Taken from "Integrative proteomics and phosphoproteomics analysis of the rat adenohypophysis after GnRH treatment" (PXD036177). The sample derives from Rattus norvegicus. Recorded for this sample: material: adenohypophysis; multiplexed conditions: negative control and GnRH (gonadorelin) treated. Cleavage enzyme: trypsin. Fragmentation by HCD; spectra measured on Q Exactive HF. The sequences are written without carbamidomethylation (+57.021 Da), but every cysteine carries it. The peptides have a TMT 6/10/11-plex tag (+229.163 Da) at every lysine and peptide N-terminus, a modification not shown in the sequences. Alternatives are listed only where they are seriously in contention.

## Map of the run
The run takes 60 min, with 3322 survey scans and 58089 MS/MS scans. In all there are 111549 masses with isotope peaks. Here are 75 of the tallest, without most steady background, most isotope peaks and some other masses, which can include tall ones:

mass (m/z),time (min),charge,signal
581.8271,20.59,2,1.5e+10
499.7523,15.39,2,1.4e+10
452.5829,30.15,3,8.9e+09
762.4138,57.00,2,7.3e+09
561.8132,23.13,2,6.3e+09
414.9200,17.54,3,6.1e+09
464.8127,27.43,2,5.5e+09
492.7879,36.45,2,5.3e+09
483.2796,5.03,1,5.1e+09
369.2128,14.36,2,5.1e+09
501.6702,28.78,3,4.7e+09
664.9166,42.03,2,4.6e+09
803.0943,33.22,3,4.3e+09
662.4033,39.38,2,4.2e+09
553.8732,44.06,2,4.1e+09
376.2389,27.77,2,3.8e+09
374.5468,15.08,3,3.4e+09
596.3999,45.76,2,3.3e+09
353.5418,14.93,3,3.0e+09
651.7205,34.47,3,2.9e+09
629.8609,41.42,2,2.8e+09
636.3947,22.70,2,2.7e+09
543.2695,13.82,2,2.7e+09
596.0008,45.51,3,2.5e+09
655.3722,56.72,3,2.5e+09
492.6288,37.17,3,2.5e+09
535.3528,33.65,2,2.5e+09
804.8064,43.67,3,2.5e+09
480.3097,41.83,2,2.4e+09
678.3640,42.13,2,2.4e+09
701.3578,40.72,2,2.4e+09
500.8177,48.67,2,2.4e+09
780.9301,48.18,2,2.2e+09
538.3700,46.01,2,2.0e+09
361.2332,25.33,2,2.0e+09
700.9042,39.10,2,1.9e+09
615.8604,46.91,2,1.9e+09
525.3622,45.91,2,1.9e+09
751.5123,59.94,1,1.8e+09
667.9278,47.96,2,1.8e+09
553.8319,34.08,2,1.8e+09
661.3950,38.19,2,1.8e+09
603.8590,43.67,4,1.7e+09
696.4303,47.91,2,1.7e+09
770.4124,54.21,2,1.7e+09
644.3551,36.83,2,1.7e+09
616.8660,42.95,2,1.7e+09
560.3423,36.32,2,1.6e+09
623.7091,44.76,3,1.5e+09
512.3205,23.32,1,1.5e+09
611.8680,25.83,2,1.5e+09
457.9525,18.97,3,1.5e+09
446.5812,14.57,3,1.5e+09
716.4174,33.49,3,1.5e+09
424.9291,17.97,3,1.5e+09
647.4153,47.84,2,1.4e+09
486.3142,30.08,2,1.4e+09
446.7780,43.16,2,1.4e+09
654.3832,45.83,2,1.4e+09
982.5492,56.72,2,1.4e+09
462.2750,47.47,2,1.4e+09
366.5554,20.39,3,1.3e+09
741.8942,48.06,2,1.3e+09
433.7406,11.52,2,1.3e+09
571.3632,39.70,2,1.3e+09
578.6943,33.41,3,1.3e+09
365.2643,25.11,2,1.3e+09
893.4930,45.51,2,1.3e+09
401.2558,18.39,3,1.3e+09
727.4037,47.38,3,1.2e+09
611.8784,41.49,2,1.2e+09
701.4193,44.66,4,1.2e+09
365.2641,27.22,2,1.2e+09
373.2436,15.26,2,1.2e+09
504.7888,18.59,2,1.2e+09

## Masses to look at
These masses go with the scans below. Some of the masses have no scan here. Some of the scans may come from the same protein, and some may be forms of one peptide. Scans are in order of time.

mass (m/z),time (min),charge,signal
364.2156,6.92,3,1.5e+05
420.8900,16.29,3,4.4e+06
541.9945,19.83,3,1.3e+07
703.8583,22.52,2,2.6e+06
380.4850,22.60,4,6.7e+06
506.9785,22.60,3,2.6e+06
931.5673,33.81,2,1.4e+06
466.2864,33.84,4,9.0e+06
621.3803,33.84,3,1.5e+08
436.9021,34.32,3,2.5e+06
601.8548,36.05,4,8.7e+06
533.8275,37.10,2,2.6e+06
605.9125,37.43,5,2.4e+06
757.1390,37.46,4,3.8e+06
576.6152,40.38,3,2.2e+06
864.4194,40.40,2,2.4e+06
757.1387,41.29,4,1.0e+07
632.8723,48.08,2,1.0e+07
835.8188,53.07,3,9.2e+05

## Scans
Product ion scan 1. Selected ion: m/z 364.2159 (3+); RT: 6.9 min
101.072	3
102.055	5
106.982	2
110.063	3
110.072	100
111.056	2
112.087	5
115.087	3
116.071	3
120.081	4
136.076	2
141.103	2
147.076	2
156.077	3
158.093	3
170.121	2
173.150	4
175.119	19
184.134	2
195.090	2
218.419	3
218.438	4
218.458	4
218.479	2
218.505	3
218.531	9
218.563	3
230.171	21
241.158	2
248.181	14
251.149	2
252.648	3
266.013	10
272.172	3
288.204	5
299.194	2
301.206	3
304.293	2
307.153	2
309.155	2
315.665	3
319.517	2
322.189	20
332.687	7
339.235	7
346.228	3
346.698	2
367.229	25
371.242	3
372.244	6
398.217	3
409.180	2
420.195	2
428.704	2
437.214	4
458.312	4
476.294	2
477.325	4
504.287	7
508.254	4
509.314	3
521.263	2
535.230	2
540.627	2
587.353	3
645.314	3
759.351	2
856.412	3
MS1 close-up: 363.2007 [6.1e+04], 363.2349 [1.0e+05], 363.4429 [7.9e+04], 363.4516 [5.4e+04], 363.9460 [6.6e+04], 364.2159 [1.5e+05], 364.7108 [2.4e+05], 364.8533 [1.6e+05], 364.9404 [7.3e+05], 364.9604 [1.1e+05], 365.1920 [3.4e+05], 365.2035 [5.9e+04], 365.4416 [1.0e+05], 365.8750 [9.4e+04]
Sequence: unassigned

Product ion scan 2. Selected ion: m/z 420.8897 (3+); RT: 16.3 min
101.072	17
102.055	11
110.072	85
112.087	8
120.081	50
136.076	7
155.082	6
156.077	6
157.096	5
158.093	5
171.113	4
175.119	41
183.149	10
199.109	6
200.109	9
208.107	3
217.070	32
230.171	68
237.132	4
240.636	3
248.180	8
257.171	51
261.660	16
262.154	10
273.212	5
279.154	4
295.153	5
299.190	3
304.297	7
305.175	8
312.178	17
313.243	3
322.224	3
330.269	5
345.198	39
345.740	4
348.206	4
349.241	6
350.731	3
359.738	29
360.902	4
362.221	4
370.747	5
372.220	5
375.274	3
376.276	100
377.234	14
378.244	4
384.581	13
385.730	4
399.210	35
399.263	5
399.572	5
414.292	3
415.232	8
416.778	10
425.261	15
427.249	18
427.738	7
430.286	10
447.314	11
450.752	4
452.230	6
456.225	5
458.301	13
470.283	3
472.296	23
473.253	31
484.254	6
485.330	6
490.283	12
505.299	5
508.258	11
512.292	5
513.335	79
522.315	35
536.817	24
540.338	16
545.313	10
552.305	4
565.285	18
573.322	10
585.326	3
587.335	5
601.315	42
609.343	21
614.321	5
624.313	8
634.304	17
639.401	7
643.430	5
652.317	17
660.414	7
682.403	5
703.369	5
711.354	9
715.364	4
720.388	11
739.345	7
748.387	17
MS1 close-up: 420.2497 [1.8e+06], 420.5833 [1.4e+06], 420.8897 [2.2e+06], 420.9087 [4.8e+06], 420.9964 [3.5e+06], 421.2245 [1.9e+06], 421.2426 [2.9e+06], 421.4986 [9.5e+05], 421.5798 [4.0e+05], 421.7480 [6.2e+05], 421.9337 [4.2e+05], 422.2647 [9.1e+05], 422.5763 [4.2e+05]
Sequence: DYGSSPLHR - 99%
Protein: Polypyrimidine tract-binding protein 1 (Ptbp1, Q00438)
Annotated peaks: 110.072 immonium H | 112.087 immonium R-NH3 | 136.076 immonium Y | 158.093 y1-NH3 | 175.119 y1 | 230.171 whole tag | 261.660 y4(2+) | 295.153 y2-NH3 | 305.175 y5(2+) | 312.178 y2 | 345.198 b1 | 348.206 int. PLH | 425.261 y3 | 508.258 b2 | 522.315 y4 | 565.285 b3 | 609.343 y5 | 634.304 b4-H2O | 652.317 b4 | 711.354 a5 | 739.345 b5

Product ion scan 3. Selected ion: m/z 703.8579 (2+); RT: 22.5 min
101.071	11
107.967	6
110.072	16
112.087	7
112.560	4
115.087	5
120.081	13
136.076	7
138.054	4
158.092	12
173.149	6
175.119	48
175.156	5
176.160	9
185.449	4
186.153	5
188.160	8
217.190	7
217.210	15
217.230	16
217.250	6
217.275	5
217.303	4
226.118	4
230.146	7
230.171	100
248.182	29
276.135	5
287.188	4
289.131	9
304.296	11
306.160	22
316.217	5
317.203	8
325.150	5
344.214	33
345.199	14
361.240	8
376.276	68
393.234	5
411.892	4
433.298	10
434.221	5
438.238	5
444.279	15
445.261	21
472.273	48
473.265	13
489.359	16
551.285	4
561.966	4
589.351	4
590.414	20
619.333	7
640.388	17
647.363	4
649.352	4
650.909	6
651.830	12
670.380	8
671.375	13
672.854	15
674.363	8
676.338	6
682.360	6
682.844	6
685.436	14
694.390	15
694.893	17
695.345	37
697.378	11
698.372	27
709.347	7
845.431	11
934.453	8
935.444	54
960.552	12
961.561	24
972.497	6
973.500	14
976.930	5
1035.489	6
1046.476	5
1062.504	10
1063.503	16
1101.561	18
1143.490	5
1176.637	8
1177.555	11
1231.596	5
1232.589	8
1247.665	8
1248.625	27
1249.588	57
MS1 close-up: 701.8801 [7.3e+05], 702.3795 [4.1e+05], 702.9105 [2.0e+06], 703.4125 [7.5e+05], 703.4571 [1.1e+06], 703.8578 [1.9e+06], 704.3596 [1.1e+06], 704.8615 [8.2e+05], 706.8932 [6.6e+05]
Sequence: NQPQ(+0.98)FQQMR - 98%
Protein: UV excision repair protein RAD23 homolog B (Rad23b, Q4KMA2)
Annotated peaks: 101.071 immonium Q | 112.087 immonium R-NH3 | 120.081 immonium F | 158.092 y1-NH3 | 175.119 y1 | 230.171 whole tag | 289.131 y2-NH3 | 306.160 y2 | 316.217 a1 | 344.214 b1 | 434.221 y3 | 444.279 a2 | 472.273 b2 | 695.345 precursor-NH3(2+) | 698.372 b4 | 709.347 y5 | 845.431 b5 | 935.444 y7 | 973.500 b6 | 1046.476 y8-NH3 | 1063.503 y8 | 1101.561 b7 | 1232.589 b8

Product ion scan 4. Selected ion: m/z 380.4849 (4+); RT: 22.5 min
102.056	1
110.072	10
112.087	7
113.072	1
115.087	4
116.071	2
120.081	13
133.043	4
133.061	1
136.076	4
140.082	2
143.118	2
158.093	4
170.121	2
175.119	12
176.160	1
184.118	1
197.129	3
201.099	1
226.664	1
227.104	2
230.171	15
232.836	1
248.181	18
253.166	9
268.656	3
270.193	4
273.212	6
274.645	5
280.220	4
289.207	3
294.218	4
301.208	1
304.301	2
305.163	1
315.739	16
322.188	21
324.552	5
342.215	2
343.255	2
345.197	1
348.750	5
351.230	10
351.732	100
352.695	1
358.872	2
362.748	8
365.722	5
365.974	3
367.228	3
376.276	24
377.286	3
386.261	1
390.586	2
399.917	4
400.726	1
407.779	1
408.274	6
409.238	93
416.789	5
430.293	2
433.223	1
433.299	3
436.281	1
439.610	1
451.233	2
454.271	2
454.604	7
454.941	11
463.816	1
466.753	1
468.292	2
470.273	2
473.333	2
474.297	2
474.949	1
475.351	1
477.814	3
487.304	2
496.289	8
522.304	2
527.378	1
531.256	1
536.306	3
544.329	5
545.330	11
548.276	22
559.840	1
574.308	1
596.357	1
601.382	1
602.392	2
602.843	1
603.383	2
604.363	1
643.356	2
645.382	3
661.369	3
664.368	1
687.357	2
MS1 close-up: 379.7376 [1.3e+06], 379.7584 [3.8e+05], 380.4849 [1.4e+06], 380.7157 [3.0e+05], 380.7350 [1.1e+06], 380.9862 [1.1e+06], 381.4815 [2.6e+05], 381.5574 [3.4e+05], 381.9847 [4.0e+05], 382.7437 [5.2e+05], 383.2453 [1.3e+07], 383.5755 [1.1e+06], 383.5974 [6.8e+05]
Sequence: KDIRPEFR - 99%
Protein: Nuclear factor 1 (Nfix, A0ABK0L5U4)
Annotated peaks: 102.056 immonium E | 112.087 immonium R-NH3 | 120.081 immonium F | 158.093 y1-NH3 | 175.119 y1 | 227.104 int. PE | 230.171 whole tag | 270.193 int. IR | 274.645 y4(2+) | 294.218 b1(2+) | 305.163 y2-NH3 | 322.188 y2 | 324.552 b4(3+) | 351.732 b2(2+) | 352.695 y5(2+) | 399.917 b6(3+) | 400.726 y6-NH3(2+) | 408.274 b3(2+) | 409.238 y6(2+) | 433.223 y3-H2O | 451.233 y3 | 466.753 y7(2+) | 477.814 b4-NH3(2+) | 496.289 int. IRPE | 531.256 y4-NH3 | 687.357 y5-NH3

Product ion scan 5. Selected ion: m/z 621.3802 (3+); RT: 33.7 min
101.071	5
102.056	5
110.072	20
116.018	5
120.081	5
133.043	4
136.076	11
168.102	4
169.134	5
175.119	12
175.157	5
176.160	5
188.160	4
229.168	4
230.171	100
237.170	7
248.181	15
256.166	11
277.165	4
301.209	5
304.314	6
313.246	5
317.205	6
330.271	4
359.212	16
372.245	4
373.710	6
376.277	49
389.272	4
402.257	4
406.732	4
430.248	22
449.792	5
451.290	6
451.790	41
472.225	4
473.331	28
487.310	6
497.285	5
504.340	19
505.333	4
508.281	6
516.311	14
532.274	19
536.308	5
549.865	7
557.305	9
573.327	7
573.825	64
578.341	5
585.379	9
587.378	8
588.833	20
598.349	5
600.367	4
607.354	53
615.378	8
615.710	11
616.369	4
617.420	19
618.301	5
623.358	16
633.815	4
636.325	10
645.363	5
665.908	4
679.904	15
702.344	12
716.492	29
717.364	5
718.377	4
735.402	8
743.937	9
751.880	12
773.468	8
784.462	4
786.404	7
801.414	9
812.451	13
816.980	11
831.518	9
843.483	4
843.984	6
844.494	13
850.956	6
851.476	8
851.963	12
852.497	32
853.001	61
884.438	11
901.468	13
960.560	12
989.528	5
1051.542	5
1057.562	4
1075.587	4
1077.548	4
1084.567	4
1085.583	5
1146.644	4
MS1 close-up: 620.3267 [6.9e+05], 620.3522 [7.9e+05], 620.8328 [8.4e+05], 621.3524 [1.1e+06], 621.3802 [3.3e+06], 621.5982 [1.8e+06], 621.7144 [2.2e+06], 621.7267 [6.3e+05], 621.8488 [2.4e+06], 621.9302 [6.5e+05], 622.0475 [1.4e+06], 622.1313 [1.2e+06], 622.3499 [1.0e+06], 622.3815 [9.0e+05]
Sequence: SLKDEDVLQK - 99%
Protein: Very-long-chain enoyl-CoA reductase (Tecr, Q64232)
Annotated peaks: 101.071 immonium Q | 102.056 immonium E | 230.171 whole tag | 317.205 b1 | 376.277 y1 | 451.790 b4(2+) | 487.310 y2-NH3 | 504.340 y2 | 516.311 b5(2+) | 573.825 b6(2+) | 615.378 precursor-H2O(3+) | 615.710 precursor-NH3(3+) | 617.420 y3 | 623.358 b7(2+) | 679.904 b8(2+) | 716.492 y4 | 717.364 int. KDED | 743.937 b9(2+) | 773.468 y9(2+) | 831.518 y5 | 960.560 y6 | 1075.587 y7 | 1146.644 b6

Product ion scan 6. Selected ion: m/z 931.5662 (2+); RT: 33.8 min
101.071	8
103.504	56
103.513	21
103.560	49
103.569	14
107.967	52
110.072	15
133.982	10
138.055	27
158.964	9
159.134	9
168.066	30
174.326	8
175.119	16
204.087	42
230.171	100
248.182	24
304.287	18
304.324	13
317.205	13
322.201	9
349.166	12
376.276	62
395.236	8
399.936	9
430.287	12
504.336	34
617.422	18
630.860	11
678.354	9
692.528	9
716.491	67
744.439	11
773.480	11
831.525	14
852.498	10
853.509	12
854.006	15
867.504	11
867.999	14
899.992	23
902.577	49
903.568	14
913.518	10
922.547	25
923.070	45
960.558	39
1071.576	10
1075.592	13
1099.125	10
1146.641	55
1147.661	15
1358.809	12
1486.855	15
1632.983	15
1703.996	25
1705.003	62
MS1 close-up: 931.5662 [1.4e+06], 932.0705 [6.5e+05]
Same neutral mass as scan 5, in a different charge state and at about the same time. Recurring here: that scan's y1, y2, y3, y4, y5, y6, y7 and y9(2+).
Sequence: SLKDEDVLQK - 99%
Protein: Very-long-chain enoyl-CoA reductase (Tecr, Q64232)
Annotated peaks: 101.071 immonium Q | 230.171 whole tag | 317.205 b1 | 376.276 y1 | 430.287 b2 | 504.336 y2 | 617.422 y3 | 716.491 y4 | 773.480 y9(2+) | 831.525 y5 | 902.577 b4 | 922.547 precursor-H2O(2+) | 923.070 precursor-NH3(2+) | 960.558 y6 | 1075.592 y7 | 1146.641 b6 | 1358.809 b8 | 1486.855 b9

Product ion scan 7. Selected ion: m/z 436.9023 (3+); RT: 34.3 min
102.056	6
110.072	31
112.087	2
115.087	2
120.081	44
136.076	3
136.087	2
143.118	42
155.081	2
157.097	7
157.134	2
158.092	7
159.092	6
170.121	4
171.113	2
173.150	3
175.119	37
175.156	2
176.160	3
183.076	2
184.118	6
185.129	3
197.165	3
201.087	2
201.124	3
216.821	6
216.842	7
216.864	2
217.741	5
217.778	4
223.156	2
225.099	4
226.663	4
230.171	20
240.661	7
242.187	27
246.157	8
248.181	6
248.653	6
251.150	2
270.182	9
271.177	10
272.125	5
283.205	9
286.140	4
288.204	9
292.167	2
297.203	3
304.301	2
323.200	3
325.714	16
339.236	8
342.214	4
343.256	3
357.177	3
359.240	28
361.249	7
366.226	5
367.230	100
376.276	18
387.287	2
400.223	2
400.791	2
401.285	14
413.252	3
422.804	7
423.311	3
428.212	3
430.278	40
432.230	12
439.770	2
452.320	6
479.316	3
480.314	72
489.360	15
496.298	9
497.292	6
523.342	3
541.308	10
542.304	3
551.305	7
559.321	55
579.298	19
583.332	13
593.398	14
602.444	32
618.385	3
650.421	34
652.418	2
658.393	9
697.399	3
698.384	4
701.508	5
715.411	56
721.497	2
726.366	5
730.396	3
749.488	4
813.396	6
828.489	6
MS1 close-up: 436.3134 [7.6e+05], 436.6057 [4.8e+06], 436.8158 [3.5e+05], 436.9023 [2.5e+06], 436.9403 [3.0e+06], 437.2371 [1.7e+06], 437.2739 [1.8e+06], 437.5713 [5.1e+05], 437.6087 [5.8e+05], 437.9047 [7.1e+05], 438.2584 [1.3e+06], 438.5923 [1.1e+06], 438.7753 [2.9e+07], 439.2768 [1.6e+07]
Sequence: DSFFSHIAR - 99%
Protein: TBC1 domain family member 5 (Tbc1d5, A0A0G2K712)
Annotated peaks: 110.072 immonium H | 112.087 immonium R-NH3 | 120.081 immonium F | 158.092 y1-NH3 | 175.119 y1 | 230.171 whole tag | 246.157 y2 | 248.653 y4(2+) | 292.167 y5(2+) | 342.214 y3-NH3 | 359.240 y3 | 432.230 b2 | 496.298 y4 | 551.305 a3 | 579.298 b3 | 583.332 y5 | 726.366 b4 | 730.396 y6 | 813.396 b5
Apparently also in the isolation window: HLLGVEAALR (3+, m/z 436.61): 288.204 y2 | 430.278 y4 | 480.314 b2 | 559.321 y5 | 593.398 b3 | 650.421 b4 | 658.393 y6 | 715.411 y7 | 749.488 b5 | 828.489 y8

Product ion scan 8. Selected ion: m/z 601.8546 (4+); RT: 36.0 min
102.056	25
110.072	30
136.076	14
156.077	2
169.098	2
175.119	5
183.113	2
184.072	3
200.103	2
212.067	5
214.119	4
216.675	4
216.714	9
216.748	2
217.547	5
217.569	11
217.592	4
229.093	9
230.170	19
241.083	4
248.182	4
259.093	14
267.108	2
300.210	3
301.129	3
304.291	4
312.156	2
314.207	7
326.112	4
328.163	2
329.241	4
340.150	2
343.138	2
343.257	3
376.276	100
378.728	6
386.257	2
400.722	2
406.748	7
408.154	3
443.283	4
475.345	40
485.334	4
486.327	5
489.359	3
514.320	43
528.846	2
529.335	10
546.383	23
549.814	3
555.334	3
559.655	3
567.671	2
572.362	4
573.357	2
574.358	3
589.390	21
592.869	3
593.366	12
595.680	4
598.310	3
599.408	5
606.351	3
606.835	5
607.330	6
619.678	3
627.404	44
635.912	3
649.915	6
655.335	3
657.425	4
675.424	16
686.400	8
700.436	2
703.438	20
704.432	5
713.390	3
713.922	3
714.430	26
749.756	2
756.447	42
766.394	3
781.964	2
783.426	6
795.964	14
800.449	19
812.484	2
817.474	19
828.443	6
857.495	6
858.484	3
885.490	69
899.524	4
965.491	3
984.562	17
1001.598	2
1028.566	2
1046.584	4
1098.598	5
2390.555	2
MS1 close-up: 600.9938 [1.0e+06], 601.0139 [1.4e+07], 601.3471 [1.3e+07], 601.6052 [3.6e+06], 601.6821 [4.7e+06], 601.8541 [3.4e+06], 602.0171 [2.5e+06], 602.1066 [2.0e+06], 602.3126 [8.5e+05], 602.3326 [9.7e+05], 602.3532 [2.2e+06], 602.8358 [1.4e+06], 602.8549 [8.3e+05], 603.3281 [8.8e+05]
Sequence: LIKEDQIEYHEGLK selected as M+2 - 99%
Protein: Dedicator of cytokinesis 11 (Dock11, A0A0G2JV16)
Annotated peaks: 102.056 immonium E | 110.072 immonium H | 136.076 immonium Y | 230.170 whole tag | 343.257 b1 | 376.276 y1 | 406.748 y5(2+) | 489.359 y2 | 529.335 b5(2+) | 546.383 y3 | 593.366 b6(2+) | 619.678 b11(3+) | 649.915 b7(2+) | 675.424 y4 | 714.430 b8(2+) | 795.964 b9(2+) | 812.484 y5

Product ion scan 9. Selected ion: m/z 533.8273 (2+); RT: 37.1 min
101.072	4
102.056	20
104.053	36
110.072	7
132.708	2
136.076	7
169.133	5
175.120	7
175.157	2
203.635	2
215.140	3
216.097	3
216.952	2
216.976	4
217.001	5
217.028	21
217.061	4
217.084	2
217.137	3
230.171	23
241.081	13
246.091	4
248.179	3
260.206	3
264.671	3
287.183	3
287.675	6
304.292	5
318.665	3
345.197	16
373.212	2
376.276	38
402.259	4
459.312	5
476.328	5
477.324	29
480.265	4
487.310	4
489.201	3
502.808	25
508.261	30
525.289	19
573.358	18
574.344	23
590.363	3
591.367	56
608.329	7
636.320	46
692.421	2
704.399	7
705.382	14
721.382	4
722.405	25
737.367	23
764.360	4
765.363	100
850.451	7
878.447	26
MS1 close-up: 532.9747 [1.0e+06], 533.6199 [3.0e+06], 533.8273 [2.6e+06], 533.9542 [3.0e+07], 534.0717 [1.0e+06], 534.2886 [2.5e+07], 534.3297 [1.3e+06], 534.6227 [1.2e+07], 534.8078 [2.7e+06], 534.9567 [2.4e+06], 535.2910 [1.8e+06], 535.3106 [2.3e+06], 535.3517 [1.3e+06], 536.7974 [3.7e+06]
Sequence: not identified
Several fragments fit a peptide of similar m/z: DYQELMNTK (3+, m/z 533.95): 376.276 y1 | 477.324 y2 | 508.261 b2 | 591.367 y3 | 636.320 b3 | 722.405 y4 | 765.363 b4 | 878.447 b5

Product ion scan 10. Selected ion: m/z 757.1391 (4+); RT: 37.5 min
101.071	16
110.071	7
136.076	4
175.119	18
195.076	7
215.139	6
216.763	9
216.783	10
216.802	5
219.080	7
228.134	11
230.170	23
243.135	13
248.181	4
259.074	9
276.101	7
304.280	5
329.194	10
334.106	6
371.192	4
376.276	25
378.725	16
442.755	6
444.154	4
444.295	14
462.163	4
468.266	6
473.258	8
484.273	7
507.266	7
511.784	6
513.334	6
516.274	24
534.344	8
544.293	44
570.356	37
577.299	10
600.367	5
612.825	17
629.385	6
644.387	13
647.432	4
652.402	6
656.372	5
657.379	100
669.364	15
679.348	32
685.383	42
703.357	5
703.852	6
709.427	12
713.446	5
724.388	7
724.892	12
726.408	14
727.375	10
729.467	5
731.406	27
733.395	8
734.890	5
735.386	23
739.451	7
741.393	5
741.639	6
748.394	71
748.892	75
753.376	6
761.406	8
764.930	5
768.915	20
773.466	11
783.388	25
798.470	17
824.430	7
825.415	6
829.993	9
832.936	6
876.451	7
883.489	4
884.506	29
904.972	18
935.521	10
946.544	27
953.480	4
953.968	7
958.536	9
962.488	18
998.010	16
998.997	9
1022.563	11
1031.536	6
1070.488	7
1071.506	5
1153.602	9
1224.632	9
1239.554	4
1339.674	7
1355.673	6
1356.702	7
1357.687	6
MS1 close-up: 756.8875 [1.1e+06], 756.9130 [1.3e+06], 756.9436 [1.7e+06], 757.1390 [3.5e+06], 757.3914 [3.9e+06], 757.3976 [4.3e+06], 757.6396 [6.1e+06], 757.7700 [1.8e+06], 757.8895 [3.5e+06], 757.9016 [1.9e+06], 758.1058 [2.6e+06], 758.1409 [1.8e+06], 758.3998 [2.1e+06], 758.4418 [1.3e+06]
Sequence: ENALVQM(+15.99)ADGSQAQLAMSHLN(+0.98)GHK - 99%
Protein: Polypyrimidine tract-binding protein 1 (Ptbp1, Q00438)
Annotated peaks: 101.071 immonium Q | 110.071 immonium H | 219.080 int. M(+15.99)A | 228.134 int. VQ | 230.170 whole tag | 276.101 int. QM(+15.99) | 334.106 int. M(+15.99)AD | 376.276 y1 | 462.163 int. QM(+15.99)AD | 468.266 y6(2+) | 473.258 b2 | 511.784 y7(2+) | 513.334 y2 | 544.293 b3 | 570.356 y3 | 577.299 y8(2+) | 612.825 y9(2+) | 629.385 a4 | 657.379 b4 | 669.364 y10(2+) | 685.383 y4 | 724.388 y11-H2O(2+) | 724.892 y11-NH3(2+) | 733.395 y11(2+) | 768.915 y12(2+) | 798.470 y5 | 824.430 y13-NH3(2+) | 832.936 y13(2+) | 876.451 y14(2+) | 884.506 b6 | 904.972 y15(2+) | 935.521 y6 | 953.480 y16-H2O(2+) | 953.968 y16-NH3(2+) | 962.488 y16(2+) | 998.010 y17(2+) | 1022.563 y7 | 1031.536 b7 | 1071.506 y18(2+) | 1153.602 y8 | 1224.632 y9

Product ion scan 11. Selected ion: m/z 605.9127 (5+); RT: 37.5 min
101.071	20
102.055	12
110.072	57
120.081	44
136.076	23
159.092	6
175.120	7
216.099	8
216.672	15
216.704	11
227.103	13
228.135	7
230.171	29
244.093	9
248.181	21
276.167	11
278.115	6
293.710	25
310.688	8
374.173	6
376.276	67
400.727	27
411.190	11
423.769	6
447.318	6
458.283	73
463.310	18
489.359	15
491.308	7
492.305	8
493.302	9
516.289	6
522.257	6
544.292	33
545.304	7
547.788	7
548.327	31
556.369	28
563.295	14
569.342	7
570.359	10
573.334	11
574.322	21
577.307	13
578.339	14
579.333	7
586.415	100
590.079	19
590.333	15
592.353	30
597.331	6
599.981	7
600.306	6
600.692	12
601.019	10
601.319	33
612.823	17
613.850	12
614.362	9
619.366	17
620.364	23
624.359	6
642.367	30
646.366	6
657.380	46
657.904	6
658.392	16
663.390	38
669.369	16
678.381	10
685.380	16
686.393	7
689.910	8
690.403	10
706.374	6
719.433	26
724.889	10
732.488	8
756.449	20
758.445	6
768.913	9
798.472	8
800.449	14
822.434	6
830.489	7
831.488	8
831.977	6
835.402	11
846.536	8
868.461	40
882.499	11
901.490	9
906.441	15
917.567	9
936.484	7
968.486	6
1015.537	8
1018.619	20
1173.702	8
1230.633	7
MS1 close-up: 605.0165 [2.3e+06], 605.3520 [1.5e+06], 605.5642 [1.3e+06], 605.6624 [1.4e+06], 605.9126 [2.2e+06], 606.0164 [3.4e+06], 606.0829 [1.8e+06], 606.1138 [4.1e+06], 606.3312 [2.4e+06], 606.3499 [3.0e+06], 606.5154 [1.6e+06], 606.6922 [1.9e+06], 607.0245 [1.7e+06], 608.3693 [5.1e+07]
The same neutral mass as scan 10, at another charge and at about the same time. Shared peaks include that scan's y1, y3, y4, y5, y8(2+), y9(2+), y10(2+) and y12(2+).
Sequence: ENALVQM(+15.99)ADGSQAQLAMSHLN(+0.98)GHK - 90%
Protein: Polypyrimidine tract-binding protein 1 (Ptbp1, Q00438)
Annotated peaks: 101.071 immonium Q | 102.055 immonium E | 110.072 immonium H | 230.171 whole tag | 244.093 int. ADG | 376.276 y1 | 544.292 b3 | 570.359 y3 | 577.307 y8(2+) | 612.823 y9(2+) | 657.380 b4 | 669.369 y10(2+) | 685.380 y4 | 724.889 y11-NH3(2+) | 756.449 b5 | 768.913 y12(2+) | 798.472 y5

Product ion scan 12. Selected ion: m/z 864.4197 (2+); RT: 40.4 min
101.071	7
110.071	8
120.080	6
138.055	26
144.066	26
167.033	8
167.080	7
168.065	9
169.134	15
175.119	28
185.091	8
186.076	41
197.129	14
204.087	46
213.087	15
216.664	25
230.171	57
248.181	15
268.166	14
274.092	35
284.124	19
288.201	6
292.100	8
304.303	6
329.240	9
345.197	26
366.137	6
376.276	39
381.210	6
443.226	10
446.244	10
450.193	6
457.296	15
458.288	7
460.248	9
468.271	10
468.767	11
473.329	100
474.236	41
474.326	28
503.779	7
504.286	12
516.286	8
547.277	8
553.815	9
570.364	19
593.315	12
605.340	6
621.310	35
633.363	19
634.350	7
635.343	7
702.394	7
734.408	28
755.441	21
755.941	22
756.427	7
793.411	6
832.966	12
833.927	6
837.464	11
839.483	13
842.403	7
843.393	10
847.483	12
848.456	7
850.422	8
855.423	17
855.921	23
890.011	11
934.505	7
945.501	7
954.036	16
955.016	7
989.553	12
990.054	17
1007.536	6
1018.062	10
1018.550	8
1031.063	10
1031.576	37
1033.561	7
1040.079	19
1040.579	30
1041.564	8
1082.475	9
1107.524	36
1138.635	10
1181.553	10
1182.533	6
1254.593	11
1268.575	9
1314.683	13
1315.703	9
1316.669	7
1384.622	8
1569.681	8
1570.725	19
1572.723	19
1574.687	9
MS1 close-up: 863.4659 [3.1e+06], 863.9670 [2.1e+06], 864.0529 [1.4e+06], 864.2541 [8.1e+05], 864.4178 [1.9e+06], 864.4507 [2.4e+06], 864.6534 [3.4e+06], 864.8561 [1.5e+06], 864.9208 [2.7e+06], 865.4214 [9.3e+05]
Sequence: DEFPCGFVSPTSR - 99%
Protein: Dedicator of cytokinesis 11 (Dock11, A0A0G2JV16)
Annotated peaks: 120.080 immonium F | 175.119 y1 | 230.171 whole tag | 345.197 b1 | 443.226 y4-NH3 | 446.244 a2 | 460.248 y4 | 474.236 b2 | 547.277 y5 | 593.315 a3 | 621.310 b3 | 793.411 y7 | 855.423 precursor-H2O(2+) | 855.921 precursor-H2O(2+) M+1 | 1082.475 b7 | 1107.524 y10 | 1181.553 b8 | 1254.593 y11 | 1268.575 b9

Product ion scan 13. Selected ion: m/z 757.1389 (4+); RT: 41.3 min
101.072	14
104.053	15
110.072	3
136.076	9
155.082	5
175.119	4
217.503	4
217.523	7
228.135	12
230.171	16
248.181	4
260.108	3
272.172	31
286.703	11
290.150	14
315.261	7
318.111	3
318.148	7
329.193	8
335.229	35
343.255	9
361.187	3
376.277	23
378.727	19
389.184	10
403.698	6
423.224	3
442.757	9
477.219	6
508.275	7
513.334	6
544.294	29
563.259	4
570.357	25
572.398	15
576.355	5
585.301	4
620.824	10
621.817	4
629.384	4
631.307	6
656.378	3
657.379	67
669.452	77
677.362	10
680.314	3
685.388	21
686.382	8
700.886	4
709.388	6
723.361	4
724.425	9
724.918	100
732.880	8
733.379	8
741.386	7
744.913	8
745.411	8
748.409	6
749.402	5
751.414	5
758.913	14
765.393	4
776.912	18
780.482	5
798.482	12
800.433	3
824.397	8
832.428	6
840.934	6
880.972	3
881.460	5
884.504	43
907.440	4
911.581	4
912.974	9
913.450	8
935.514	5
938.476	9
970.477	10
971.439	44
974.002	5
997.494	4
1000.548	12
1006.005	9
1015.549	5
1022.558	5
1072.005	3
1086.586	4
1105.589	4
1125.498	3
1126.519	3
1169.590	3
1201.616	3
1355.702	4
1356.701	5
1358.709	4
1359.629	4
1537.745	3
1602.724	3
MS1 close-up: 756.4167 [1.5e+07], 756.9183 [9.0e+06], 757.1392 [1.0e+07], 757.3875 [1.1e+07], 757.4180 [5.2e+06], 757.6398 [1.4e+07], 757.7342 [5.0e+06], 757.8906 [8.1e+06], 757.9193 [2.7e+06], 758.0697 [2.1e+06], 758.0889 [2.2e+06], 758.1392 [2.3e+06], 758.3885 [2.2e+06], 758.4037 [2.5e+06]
Same neutral mass as scan 11, at another charge, but 4 min later. A modification may sit on another residue here, which would move the fragments between the two sites. The peaks in common include that scan's b3, b4, y1, y3, y4 and y5.
Sequence: ENALVQMADGSQAQLAM(+15.99)SHLN(+0.98)GHK - 99%
Protein: Polypyrimidine tract-binding protein 1 (Ptbp1, Q00438)
Annotated peaks: 101.072 immonium Q | 104.053 immonium M | 110.072 immonium H | 230.171 whole tag | 318.111 int. MAD | 376.277 y1 | 513.334 y2 | 544.294 b3 | 570.357 y3 | 585.301 y8(2+) | 620.824 y9(2+) | 629.384 a4 | 657.379 b4 | 677.362 y10(2+) | 685.388 y4 | 709.388 y11-CH4SO(2+) | 732.880 y11-NH3(2+) | 733.379 y11-NH3(2+) M+1 | 741.386 y11(2+) | 744.913 y12-CH4SO(2+) | 745.411 y12-CH4SO(2+) M+1 | 776.912 y12(2+) | 798.482 y5 | 832.428 y13-NH3(2+) | 840.934 y13(2+) | 880.972 y15-CH4SO(2+) | 884.504 b6 | 912.974 y15(2+) | 935.514 y6 | 938.476 y16-CH4SO(2+) | 970.477 y16(2+) | 974.002 y17-CH4SO(2+) | 997.494 y17-NH3(2+) | 1006.005 y17(2+) | 1015.549 b7 | 1022.558 y7 | 1086.586 b8 | 1169.590 y8 | 1201.616 b9

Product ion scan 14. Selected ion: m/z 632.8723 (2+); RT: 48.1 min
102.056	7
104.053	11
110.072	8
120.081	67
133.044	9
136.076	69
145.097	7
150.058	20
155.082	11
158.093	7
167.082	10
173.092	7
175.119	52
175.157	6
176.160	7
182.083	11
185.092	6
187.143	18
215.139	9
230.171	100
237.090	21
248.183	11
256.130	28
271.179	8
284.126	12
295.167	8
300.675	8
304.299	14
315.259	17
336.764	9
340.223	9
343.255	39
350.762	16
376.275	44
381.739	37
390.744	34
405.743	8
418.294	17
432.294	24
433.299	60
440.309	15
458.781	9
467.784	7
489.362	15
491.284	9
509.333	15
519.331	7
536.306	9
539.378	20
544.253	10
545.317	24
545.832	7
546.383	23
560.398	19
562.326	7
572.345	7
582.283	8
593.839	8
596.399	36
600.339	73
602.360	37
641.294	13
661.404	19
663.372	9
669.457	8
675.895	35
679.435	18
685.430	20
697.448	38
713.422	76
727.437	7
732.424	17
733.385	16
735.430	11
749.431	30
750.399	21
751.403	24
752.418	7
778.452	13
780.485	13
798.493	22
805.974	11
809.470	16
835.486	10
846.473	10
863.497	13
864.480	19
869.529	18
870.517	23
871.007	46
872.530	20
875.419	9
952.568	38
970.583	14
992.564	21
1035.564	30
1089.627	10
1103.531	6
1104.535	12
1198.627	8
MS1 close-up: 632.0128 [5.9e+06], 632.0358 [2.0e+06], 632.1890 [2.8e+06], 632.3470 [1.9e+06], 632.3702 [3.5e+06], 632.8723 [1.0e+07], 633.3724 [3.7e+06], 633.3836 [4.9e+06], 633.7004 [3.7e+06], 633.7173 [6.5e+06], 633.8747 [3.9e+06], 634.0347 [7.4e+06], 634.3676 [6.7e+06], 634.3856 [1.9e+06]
Sequence: LPVGTTATLY - 99%
Protein: Very-long-chain enoyl-CoA reductase (Tecr, Q64232)
Annotated peaks: 136.076 immonium Y | 182.083 y1 | 230.171 whole tag | 295.167 y2 | 315.259 a1 | 343.255 b1 | 440.309 b2 | 539.378 b3 | 596.399 b4 | 669.457 a5 | 679.435 b5-H2O | 697.448 b5 | 780.485 b6-H2O | 798.493 b6 | 869.529 b7 | 952.568 b8-H2O | 970.583 b8

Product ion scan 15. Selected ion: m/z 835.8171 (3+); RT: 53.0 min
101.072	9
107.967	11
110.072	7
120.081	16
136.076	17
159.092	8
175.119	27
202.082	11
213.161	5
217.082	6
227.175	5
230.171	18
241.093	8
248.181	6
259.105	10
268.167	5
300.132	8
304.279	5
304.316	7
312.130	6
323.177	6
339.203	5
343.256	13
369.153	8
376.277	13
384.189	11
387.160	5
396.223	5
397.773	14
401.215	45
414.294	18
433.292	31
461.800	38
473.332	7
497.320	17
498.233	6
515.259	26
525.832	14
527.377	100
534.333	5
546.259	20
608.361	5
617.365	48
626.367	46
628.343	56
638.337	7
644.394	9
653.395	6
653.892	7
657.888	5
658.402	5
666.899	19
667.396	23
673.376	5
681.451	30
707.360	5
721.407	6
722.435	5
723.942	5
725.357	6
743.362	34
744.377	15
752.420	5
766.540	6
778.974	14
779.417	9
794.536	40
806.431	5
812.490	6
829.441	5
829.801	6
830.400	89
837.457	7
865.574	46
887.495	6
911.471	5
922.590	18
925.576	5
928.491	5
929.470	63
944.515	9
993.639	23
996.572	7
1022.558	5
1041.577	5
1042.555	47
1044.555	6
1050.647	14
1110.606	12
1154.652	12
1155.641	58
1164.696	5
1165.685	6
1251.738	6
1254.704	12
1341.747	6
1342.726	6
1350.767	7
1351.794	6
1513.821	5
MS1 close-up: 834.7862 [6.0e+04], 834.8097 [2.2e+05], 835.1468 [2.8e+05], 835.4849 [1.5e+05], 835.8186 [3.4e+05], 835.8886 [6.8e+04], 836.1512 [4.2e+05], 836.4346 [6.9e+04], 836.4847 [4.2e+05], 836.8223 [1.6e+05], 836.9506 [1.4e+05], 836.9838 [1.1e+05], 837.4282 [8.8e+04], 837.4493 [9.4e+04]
Sequence: IAIPGLAGAGNSVLLVSN(+0.98)LNPER - 99%
Protein: Polypyrimidine tract-binding protein 1 (Ptbp1, Q00438)
Annotated peaks: 175.119 y1 | 202.082 int. NS | 213.161 int. VL | 227.175 int. LL | 230.171 whole tag | 241.093 int. GNS-H2O | 259.105 int. GNS | 268.167 int. IPG | 300.132 int. GAGN | 339.203 int. AIPG | 343.256 b1 | 384.189 y3-NH3 | 396.223 int. PGLAG | 401.215 y3 | 414.294 b2 | 498.233 y4-NH3 | 515.259 y4 | 527.377 b3 | 628.343 y5 | 681.451 b5 | 725.357 y6-H2O | 766.540 a6 | 794.536 b6 | 830.400 y7 | 865.574 b7 | 922.590 b8 | 929.470 y8 | 993.639 b9 | 1042.555 y9 | 1050.647 b10 | 1155.641 y10 | 1164.696 b11 | 1251.738 b12 | 1254.704 y11 | 1341.747 y12

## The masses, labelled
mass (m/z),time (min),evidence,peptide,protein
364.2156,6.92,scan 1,no label,-
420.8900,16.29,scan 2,DYGSSPLHR,Ptbp1
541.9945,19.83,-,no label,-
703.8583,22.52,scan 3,NQPQ(+0.98)FQQMR,Rad23b
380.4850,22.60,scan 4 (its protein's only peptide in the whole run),KDIRPEFR,Nfix (rests on one peptide)
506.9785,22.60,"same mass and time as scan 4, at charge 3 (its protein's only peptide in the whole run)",KDIRPEFR,Nfix (rests on one peptide)
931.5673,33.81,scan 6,SLKDEDVLQK,Tecr
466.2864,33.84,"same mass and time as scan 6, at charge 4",SLKDEDVLQK,Tecr
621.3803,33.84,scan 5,SLKDEDVLQK,Tecr
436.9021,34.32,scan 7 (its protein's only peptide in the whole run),DSFFSHIAR,Tbc1d5 (rests on one peptide)
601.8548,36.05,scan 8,LIKEDQIEYHEGLK selected as M+2,Dock11
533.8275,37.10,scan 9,no label,-
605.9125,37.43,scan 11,ENALVQM(+15.99)ADGSQAQLAMSHLN(+0.98)GHK,Ptbp1
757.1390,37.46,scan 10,ENALVQM(+15.99)ADGSQAQLAMSHLN(+0.98)GHK,Ptbp1
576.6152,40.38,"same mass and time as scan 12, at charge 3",DEFPCGFVSPTSR,Dock11
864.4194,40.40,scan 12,DEFPCGFVSPTSR,Dock11
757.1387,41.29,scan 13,ENALVQMADGSQAQLAM(+15.99)SHLN(+0.98)GHK,Ptbp1
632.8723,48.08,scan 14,LPVGTTATLY,Tecr
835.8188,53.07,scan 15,IAIPGLAGAGNSVLLVSN(+0.98)LNPER,Ptbp1

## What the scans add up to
- Scans 2, 10, 11, 13 and 15: 3 peptides of Polypyrimidine tract-binding protein 1 (Ptbp1, Q00438). These scans cover residues 351-373, 400-423 and 454-462 of its 556 residues.
- Scans 5, 6 and 14: 2 peptides of Very-long-chain enoyl-CoA reductase (Tecr, Q64232). These scans cover residues 58-77 of its 308 residues.
- Scans 8 and 12: 2 peptides of Dedicator of cytokinesis 11 (Dock11, A0A0G2JV16). These scans cover residues 1213-1225 and 2017-2030 of its 2086 residues.